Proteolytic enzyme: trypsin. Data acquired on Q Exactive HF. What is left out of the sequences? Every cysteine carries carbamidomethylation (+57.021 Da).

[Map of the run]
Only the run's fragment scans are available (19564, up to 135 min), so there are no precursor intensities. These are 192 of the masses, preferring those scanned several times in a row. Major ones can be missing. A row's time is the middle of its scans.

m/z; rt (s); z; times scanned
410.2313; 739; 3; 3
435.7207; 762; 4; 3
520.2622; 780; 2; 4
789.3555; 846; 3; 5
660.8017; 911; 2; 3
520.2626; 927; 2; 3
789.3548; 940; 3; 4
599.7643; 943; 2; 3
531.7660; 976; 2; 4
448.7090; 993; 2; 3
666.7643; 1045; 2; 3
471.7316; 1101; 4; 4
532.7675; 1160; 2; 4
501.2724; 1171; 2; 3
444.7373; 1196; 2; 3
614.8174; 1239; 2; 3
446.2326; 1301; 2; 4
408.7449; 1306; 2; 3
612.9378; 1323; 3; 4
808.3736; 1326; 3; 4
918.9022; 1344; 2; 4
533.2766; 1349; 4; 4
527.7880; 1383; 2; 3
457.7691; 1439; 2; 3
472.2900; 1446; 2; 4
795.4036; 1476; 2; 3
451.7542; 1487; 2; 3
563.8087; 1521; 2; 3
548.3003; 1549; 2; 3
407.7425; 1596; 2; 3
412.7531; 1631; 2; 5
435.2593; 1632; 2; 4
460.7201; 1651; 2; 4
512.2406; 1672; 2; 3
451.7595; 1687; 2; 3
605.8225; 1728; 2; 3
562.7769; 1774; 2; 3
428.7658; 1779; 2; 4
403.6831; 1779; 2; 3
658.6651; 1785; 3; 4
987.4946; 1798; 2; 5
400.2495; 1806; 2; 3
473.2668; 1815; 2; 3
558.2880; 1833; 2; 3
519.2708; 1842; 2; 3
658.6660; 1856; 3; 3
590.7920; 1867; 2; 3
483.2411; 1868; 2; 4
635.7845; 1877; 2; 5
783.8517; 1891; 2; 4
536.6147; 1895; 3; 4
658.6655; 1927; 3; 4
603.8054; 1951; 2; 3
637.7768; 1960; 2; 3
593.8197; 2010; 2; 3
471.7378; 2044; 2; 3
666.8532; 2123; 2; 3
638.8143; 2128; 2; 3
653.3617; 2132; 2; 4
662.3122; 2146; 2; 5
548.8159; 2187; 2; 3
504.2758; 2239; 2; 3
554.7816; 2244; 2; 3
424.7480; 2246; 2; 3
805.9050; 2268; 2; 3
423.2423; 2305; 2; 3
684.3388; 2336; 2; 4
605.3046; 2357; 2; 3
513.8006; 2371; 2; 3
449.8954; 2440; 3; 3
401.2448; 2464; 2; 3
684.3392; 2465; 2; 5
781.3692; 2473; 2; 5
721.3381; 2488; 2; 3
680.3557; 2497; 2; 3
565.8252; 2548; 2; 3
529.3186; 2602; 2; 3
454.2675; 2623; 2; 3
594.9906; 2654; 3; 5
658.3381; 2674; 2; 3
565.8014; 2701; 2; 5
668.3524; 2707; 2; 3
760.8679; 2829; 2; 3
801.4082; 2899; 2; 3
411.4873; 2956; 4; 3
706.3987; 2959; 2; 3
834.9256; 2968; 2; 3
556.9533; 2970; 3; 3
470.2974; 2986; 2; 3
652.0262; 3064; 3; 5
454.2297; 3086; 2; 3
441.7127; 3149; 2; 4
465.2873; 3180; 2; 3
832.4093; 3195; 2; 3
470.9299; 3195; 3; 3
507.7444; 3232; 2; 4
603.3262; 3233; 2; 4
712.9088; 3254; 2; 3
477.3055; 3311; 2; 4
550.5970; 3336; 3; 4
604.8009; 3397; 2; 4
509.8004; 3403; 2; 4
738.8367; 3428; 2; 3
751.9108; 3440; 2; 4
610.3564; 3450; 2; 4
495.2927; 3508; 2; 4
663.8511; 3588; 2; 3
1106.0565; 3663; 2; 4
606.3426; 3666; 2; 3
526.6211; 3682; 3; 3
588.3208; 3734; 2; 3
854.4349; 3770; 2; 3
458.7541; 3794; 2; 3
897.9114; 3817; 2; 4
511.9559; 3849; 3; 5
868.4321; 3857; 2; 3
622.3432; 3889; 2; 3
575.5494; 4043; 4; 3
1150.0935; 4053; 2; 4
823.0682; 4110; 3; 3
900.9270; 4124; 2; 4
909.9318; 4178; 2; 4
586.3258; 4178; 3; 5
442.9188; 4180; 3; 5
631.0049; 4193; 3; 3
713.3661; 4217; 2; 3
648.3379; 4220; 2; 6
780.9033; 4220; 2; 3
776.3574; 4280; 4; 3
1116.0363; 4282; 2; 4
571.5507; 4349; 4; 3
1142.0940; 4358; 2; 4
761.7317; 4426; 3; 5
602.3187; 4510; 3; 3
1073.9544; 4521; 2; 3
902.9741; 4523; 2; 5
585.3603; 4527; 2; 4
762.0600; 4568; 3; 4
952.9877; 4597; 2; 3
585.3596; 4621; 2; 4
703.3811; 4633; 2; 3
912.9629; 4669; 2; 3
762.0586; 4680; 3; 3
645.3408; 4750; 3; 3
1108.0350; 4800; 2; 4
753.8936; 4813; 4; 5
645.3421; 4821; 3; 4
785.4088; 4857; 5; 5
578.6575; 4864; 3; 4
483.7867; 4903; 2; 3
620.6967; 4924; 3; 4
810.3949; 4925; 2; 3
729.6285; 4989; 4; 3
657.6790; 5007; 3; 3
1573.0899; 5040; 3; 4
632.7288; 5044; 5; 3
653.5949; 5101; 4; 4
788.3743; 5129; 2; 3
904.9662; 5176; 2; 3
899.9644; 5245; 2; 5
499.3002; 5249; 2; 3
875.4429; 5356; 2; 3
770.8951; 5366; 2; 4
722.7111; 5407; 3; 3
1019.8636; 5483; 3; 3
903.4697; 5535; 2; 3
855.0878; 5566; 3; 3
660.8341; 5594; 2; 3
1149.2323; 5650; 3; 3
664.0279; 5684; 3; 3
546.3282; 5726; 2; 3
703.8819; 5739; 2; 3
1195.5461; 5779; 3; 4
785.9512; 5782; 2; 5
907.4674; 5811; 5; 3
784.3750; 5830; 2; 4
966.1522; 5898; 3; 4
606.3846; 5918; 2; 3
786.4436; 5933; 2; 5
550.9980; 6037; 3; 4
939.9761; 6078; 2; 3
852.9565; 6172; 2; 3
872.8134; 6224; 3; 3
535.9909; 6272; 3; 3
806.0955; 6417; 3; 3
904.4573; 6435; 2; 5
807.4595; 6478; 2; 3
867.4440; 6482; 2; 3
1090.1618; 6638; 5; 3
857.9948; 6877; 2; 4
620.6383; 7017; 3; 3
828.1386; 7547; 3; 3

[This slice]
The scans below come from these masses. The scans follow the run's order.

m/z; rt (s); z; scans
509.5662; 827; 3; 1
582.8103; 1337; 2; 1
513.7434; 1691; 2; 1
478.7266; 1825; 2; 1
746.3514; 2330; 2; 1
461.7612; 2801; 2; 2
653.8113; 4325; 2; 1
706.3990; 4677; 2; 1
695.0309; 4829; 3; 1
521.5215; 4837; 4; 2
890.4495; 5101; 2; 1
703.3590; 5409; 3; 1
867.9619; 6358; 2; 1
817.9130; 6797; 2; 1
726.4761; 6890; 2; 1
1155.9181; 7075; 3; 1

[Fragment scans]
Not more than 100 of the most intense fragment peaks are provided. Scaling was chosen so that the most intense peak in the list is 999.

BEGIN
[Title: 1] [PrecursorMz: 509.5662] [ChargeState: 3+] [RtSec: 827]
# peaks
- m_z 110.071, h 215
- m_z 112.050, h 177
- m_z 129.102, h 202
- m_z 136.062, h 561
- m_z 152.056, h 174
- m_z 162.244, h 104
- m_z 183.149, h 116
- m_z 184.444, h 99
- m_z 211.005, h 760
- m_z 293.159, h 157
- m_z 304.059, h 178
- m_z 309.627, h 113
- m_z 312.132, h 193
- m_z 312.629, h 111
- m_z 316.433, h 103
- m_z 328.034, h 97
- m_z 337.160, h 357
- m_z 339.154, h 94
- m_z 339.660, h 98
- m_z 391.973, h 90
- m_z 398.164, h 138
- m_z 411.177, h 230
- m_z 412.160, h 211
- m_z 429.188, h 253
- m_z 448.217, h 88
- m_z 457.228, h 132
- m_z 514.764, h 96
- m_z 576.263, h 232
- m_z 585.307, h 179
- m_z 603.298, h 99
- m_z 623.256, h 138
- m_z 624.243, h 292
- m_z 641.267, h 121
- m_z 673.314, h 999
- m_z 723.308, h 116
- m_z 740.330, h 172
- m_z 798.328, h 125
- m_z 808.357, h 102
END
Best candidate: QYHPDVNPGNEEK
Confidence: 90%
What each peak is: 673.314 = y_6, 337.160 = y_6++, 624.243 = b_5-NH3, 429.188 = b_3, 576.263 = y_5, 411.177 = b_3-H2O, 110.071 = immonium H, 412.160 = b_3-NH3, 129.102 = y_1-H2O, 312.132 = b_5-H2O++, 740.330 = b_6, 398.164 = internal-PGNE, 623.256 = b_5-H2O, 641.267 = b_5, 723.308 = b_6-NH3

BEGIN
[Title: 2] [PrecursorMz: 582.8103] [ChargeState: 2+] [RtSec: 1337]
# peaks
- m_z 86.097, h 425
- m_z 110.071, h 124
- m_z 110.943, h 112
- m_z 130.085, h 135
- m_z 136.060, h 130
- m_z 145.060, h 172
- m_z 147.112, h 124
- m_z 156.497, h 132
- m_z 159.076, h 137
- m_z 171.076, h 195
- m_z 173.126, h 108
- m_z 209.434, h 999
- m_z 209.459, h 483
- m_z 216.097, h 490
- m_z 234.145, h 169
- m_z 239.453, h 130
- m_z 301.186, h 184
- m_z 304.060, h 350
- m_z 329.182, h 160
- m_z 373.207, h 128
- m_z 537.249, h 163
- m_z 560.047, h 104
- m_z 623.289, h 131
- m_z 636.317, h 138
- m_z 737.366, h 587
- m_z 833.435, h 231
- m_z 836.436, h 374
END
Best candidate: SGALVTVTSDSK
Confidence: 99%
What each peak is: 737.366 = y_7, 216.097 = b_3, 86.097 = immonium L/I, 836.436 = y_8, 301.186 = a_4, 145.060 = b_2, 234.145 = y_2, 537.249 = y_5, 329.182 = b_4, 636.317 = y_6, 130.085 = y_1-NH3, 147.112 = y_1

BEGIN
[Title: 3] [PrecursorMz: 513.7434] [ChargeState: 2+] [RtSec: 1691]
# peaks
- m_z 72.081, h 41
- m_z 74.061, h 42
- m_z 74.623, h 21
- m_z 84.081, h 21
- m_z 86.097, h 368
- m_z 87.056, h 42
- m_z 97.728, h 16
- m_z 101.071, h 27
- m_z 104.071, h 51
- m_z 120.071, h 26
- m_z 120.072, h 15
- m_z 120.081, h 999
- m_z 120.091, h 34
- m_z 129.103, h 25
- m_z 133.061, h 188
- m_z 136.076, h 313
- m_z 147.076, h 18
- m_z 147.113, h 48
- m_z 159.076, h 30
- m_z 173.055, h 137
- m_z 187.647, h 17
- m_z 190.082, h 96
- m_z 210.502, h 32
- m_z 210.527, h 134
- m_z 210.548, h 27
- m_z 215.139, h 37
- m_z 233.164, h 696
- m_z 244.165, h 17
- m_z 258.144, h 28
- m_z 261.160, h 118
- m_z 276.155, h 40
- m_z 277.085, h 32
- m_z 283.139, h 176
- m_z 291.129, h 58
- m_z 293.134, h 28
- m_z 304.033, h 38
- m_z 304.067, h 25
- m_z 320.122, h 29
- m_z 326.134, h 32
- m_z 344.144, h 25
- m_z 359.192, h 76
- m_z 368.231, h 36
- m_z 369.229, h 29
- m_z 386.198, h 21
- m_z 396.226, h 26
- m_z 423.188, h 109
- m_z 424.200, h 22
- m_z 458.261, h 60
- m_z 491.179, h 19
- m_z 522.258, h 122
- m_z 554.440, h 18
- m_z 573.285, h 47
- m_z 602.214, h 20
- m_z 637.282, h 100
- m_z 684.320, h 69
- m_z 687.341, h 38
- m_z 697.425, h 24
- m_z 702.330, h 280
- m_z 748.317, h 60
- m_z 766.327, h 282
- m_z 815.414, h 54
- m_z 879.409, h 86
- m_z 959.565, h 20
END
Best candidate: FLEDVM[Oxidation]EK
Confidence: 99%
What each peak is: 120.081 = immonium F, 233.164 = a_2, 86.097 = immonium L/I, 766.327 = y_6, 702.330 = y_6-CH4SO, 522.258 = y_4, 261.160 = b_2, 423.188 = y_3, 637.282 = y_5, 879.409 = y_7, 359.192 = y_3-CH4SO, 458.261 = y_4-CH4SO, 748.317 = y_6-H2O, 815.414 = y_7-CH4SO, 147.113 = y_1, 573.285 = y_5-CH4SO, 72.081 = immonium V, 276.155 = y_2, 277.085 = internal-M[Oxidation]E, 326.134 = internal-EDV-H2O, 258.144 = y_2-H2O, 129.103 = y_1-H2O, 344.144 = internal-EDV, 84.081 = immonium K-NH3, 491.179 = internal-EDVM[Oxidation]

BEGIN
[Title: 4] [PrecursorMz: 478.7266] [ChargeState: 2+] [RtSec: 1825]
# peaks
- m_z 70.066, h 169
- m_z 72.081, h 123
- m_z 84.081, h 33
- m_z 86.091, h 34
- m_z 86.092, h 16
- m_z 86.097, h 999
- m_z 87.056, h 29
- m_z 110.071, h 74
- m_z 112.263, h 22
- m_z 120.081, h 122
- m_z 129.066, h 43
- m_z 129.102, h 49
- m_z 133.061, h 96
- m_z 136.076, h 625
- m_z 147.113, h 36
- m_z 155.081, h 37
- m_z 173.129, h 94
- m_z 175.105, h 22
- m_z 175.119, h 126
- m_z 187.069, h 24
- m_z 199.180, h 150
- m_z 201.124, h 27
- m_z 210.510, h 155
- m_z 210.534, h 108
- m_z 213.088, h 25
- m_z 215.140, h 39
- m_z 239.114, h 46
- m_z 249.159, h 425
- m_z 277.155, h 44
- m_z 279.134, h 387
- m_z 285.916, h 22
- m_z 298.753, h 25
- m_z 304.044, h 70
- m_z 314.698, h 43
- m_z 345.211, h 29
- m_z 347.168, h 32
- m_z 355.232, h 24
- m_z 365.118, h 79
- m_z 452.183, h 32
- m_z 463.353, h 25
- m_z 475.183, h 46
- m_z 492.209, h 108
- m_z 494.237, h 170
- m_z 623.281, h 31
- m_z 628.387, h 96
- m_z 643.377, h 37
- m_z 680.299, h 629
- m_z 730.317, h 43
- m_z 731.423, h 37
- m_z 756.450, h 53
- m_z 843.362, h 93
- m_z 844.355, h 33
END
Best candidate: LYGEFGDR
Confidence: 99%
What each peak is: 86.097 = immonium L/I, 680.299 = y_6, 136.076 = immonium Y, 249.159 = a_2, 494.237 = y_4, 175.119 = y_1, 120.081 = immonium F, 843.362 = y_7, 277.155 = b_2, 347.168 = y_3, 623.281 = y_5

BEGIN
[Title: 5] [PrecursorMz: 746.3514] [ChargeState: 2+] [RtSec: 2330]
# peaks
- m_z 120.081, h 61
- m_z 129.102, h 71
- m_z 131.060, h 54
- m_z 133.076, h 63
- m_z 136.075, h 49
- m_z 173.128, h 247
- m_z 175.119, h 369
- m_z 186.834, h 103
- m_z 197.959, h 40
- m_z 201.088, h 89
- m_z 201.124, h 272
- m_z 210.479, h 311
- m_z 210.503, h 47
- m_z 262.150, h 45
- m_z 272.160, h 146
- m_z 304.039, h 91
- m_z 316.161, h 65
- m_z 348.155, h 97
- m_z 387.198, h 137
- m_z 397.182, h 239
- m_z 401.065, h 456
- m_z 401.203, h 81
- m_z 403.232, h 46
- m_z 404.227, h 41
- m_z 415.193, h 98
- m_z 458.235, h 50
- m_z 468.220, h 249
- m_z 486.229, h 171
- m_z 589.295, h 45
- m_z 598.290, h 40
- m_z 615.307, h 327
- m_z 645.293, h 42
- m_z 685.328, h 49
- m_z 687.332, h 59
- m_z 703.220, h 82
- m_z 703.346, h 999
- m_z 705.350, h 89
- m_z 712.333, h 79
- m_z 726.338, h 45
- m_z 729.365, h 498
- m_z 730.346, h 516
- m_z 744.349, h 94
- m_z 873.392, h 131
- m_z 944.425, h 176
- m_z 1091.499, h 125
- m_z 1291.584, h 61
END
Best candidate: SLAEFAEEPDQQK
Confidence: 99%
What each peak is: 730.346 = b_7-H2O, 615.307 = y_5, 201.124 = b_2, 173.128 = a_2, 944.425 = y_8, 272.160 = b_3, 873.392 = y_7, 1091.499 = y_9, 348.155 = internal-AEF, 744.349 = y_6, 401.203 = b_4, 129.102 = y_1-H2O, 120.081 = immonium F, 1291.584 = y_11, 403.232 = y_3, 726.338 = y_6-H2O

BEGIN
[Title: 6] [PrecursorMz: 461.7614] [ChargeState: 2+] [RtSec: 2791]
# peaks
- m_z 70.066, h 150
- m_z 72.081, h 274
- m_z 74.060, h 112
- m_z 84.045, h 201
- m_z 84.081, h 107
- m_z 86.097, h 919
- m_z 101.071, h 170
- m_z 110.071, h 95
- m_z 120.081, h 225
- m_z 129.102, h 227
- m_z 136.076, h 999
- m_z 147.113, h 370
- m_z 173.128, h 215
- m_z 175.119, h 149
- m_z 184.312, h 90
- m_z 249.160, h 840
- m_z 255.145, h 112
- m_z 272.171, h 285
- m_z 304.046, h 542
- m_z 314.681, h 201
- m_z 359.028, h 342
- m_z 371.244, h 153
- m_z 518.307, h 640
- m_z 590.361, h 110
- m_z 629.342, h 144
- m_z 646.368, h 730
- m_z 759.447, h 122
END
Best candidate: YLQFVPR
Confidence: 99%
What each peak is: 136.076 = immonium Y, 86.097 = immonium L/I, 249.160 = a_2, 646.368 = y_5, 518.307 = y_4, 272.171 = y_2, 72.081 = immonium V, 120.081 = immonium F, 84.045 = immonium Q-NH3, 101.071 = immonium Q, 371.244 = y_3, 70.066 = immonium P, 175.119 = y_1, 629.342 = y_5-NH3, 759.447 = y_6, 255.145 = y_2-NH3

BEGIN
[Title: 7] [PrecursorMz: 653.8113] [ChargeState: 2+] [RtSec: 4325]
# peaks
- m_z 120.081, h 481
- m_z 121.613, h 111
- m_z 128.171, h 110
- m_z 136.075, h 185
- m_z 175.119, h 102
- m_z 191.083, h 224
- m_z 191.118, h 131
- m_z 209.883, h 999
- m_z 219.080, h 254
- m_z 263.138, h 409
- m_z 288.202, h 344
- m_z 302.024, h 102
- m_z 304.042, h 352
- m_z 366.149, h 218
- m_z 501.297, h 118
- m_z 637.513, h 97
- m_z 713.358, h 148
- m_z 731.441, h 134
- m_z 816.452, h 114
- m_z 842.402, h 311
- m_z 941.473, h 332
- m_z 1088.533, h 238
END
Best candidate: M[Oxidation]AFVEFYDLR
Confidence: 99%
What each peak is: 120.081 = immonium F, 288.202 = y_2, 941.473 = y_7, 842.402 = y_6, 219.080 = b_2, 1088.533 = y_8, 191.083 = a_2, 366.149 = b_3, 136.075 = immonium Y, 713.358 = y_5, 175.119 = y_1

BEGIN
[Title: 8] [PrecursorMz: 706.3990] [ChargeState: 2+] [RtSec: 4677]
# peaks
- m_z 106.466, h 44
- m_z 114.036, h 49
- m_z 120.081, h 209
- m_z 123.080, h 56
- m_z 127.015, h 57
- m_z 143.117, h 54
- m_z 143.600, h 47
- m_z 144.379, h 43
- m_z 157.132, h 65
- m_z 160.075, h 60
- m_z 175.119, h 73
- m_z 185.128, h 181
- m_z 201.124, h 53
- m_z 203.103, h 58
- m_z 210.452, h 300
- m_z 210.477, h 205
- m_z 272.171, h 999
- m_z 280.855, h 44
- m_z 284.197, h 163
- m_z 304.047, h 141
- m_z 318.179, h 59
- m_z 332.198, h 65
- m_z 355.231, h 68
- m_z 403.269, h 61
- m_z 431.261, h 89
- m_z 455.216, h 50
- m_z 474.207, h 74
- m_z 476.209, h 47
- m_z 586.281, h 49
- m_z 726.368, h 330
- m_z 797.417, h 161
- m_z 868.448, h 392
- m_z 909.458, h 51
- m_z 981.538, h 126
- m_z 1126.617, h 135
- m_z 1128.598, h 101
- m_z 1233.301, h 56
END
Best candidate: LAVFLAAPLEDPR
Confidence: 99%
What each peak is: 272.171 = y_2, 868.448 = y_8, 726.368 = y_6, 120.081 = immonium F, 185.128 = b_2, 284.197 = b_3, 797.417 = y_7, 981.538 = y_9, 1128.598 = y_10, 431.261 = b_4, 175.119 = y_1, 157.132 = a_2, 332.198 = internal-FLA, 403.269 = a_4, 318.179 = internal-AVF

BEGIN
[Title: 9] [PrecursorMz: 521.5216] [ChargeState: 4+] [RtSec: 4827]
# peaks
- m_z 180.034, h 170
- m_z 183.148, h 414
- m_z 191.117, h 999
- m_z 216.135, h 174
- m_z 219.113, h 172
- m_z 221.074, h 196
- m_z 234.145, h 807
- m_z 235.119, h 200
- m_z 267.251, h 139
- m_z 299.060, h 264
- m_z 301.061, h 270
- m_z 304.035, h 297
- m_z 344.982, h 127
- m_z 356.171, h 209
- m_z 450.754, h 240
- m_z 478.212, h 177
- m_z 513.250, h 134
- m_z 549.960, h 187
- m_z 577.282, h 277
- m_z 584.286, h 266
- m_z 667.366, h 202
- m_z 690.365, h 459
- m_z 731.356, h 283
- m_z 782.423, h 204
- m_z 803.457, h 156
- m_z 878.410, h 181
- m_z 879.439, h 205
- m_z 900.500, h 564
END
Best candidate: AFAFHLDFPHPIIVEDSK
Confidence: 90%
What each peak is: 191.117 = a_2, 234.145 = y_2, 900.500 = y_8, 690.365 = y_6, 577.282 = y_5, 450.754 = y_8++, 356.171 = internal-AFH, 667.366 = internal-PIIVED, 235.119 = internal-PH, 478.212 = y_4, 216.135 = y_2-H2O, 219.113 = b_2, 803.457 = y_7

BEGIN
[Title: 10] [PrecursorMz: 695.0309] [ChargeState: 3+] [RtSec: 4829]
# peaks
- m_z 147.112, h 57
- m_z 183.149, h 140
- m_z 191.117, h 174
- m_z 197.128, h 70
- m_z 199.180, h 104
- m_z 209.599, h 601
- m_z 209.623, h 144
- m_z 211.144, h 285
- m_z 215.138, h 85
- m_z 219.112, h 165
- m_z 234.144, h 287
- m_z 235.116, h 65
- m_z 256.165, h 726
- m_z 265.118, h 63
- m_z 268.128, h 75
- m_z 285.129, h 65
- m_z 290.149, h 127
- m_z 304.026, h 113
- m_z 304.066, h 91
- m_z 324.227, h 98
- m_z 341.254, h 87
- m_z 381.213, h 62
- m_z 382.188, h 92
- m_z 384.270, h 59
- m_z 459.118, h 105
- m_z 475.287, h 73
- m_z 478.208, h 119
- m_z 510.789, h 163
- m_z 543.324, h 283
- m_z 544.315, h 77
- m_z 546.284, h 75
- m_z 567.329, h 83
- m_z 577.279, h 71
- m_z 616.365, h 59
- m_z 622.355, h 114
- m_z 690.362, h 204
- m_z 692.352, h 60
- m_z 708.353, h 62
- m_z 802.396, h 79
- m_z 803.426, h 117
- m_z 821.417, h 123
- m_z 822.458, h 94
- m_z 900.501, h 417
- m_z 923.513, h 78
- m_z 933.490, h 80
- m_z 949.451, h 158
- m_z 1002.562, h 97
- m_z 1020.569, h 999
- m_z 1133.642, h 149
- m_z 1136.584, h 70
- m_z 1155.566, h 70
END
The same neutral mass as scan 9, at another charge and at about the same time. Recurring here: that scan's b_2, y_2, y_4, y_5, y_6 and y_8.
Best candidate: AFAFHLDFPHPIIVEDSK
Confidence: 90%
What each peak is: 900.501 = y_8, 234.144 = y_2, 690.362 = y_6, 191.117 = a_2, 219.112 = b_2, 949.451 = b_8, 290.149 = b_3, 478.208 = y_4, 803.426 = b_14++, 324.227 = internal-PII, 382.188 = internal-FPH, 802.396 = b_7, 577.279 = y_5, 147.112 = y_1
Further peaks fit a co-eluting peptide: AAILPTSIFLTNK, 2+, precursor 694.91. Ions: 256.165 = b_3, 475.287 = y_4, 622.355 = y_5, 923.513 = y_8, 1020.569 = y_9

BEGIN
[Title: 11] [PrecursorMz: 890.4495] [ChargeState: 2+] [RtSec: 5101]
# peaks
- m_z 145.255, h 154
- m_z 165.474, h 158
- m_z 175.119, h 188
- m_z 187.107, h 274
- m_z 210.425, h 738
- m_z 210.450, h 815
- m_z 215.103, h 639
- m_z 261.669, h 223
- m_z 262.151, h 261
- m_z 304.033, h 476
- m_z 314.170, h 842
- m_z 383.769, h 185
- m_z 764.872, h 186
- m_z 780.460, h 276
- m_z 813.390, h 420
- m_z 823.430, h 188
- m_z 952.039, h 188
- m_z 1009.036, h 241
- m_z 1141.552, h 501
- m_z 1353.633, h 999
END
Best candidate: DVVLPDGTAVASGFEFR
Confidence: 90%
What each peak is: 1353.633 = y_13, 314.170 = b_3, 215.103 = b_2, 1141.552 = y_11, 813.390 = y_7, 187.107 = a_2, 175.119 = y_1

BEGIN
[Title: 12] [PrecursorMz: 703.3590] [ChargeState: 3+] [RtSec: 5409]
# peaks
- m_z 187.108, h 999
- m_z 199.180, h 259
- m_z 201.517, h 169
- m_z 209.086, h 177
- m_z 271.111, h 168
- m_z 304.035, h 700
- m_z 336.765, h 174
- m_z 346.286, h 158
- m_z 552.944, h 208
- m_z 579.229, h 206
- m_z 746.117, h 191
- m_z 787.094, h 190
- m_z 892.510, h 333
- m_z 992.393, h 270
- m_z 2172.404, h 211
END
Best candidate: SVVTDLFAGQLATIIECDR
Confidence: 60%
What each peak is: 187.108 = b_2, 579.229 = y_4

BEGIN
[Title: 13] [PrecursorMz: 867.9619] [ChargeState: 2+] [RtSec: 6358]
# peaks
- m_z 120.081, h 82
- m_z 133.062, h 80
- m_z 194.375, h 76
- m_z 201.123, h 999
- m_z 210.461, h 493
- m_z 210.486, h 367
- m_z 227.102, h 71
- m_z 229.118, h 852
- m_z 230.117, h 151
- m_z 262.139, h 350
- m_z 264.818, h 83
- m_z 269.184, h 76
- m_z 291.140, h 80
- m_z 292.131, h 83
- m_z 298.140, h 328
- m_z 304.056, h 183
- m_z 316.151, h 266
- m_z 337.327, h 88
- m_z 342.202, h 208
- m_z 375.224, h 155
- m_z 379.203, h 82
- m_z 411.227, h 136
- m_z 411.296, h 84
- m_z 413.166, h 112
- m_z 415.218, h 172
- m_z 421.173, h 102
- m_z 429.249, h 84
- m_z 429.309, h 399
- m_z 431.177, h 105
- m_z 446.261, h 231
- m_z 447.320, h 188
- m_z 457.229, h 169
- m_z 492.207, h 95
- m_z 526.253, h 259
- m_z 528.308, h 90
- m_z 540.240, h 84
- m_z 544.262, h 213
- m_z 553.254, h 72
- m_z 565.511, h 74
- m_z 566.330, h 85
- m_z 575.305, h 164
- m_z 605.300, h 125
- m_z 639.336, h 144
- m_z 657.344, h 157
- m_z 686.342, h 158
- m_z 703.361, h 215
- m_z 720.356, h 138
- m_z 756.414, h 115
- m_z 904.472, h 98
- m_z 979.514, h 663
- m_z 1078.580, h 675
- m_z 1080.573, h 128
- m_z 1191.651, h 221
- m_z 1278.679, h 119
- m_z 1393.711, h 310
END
Best candidate: DIIDSLVLYQEAIDK
Confidence: 99%
What each peak is: 201.123 = a_2, 229.118 = b_2, 1078.580 = y_9, 979.514 = y_8, 262.139 = y_2, 298.140 = internal-IDS-H2O, 1393.711 = y_12, 316.151 = internal-IDS, 526.253 = b_5-H2O, 446.261 = y_4, 1191.651 = y_10, 703.361 = y_6, 544.262 = b_5, 342.202 = b_3, 415.218 = internal-DSLV, 457.229 = b_4, 575.305 = y_5, 686.342 = y_6-NH3, 657.344 = b_6, 375.224 = y_3, 639.336 = b_6-H2O, 1278.679 = y_11, 756.414 = b_7, 421.173 = internal-YQE, 492.207 = internal-YQEA, 292.131 = internal-YQ

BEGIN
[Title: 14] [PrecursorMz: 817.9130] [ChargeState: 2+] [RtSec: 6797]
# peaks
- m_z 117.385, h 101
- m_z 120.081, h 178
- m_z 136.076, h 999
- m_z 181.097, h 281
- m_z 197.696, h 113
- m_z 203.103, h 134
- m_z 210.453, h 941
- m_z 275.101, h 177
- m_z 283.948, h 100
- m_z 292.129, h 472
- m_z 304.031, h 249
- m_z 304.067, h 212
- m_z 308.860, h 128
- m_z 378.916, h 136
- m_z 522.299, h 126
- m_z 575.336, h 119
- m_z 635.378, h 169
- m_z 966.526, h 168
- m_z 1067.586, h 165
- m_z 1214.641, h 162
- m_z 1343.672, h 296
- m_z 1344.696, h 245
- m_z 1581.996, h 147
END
Best candidate: YQEFTSLMLDFLK
Confidence: 99%
What each peak is: 136.076 = immonium Y, 292.129 = b_2, 1343.672 = y_11, 120.081 = immonium F, 275.101 = b_2-NH3, 635.378 = y_5, 966.526 = y_8, 1067.586 = y_9, 1214.641 = y_10, 522.299 = y_4

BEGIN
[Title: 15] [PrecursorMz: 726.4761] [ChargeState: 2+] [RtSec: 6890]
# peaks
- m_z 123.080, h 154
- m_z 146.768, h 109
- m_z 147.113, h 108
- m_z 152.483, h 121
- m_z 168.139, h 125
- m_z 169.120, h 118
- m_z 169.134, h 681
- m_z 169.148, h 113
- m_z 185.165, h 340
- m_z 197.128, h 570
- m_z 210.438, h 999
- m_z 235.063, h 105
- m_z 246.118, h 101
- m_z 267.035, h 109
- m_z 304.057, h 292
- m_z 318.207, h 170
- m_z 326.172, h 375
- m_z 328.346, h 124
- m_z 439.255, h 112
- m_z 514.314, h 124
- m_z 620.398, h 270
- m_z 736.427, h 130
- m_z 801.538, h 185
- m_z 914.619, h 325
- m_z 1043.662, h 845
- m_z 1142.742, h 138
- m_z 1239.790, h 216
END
Best candidate: IVPVEITLTLLLK
Confidence: 99%
What each peak is: 1043.662 = y_9, 326.172 = internal-PVE, 185.165 = a_2, 914.619 = y_8, 620.398 = y_11++, 1239.790 = y_11, 801.538 = y_7, 1142.742 = y_10, 439.255 = internal-PVEI, 147.113 = y_1

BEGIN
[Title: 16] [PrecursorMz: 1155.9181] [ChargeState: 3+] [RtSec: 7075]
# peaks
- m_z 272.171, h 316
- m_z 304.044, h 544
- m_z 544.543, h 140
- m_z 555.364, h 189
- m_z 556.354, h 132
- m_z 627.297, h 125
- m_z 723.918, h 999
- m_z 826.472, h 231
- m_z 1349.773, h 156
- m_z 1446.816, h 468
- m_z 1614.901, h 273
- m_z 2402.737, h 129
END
Best candidate: TLVDLSEWWM[Oxidation]TNSGQSPAPPALELGVDALVPR
Confidence: 60%
What each peak is: 723.918 = y_14++, 1446.816 = y_14, 272.171 = y_2, 1614.901 = y_16, 826.472 = y_8, 555.364 = y_5, 1349.773 = y_13

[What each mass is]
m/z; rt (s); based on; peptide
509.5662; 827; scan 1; QYHPDVNPGNEEK
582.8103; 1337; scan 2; SGALVTVTSDSK
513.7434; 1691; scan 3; FLEDVM[Oxidation]EK
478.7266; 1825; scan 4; LYGEFGDR
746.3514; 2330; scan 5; SLAEFAEEPDQQK
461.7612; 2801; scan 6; YLQFVPR
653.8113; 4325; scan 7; M[Oxidation]AFVEFYDLR
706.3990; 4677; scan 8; LAVFLAAPLEDPR
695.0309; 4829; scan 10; AFAFHLDFPHPIIVEDSK
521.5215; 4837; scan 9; AFAFHLDFPHPIIVEDSK
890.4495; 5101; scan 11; DVVLPDGTAVASGFEFR
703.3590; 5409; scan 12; SVVTDLFAGQLATIIECDR (uncertain)
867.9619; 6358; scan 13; DIIDSLVLYQEAIDK
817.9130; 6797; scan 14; YQEFTSLMLDFLK
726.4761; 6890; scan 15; IVPVEITLTLLLK
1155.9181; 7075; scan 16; TLVDLSEWWM[Oxidation]TNSGQSPAPPALELGVDALVPR (uncertain)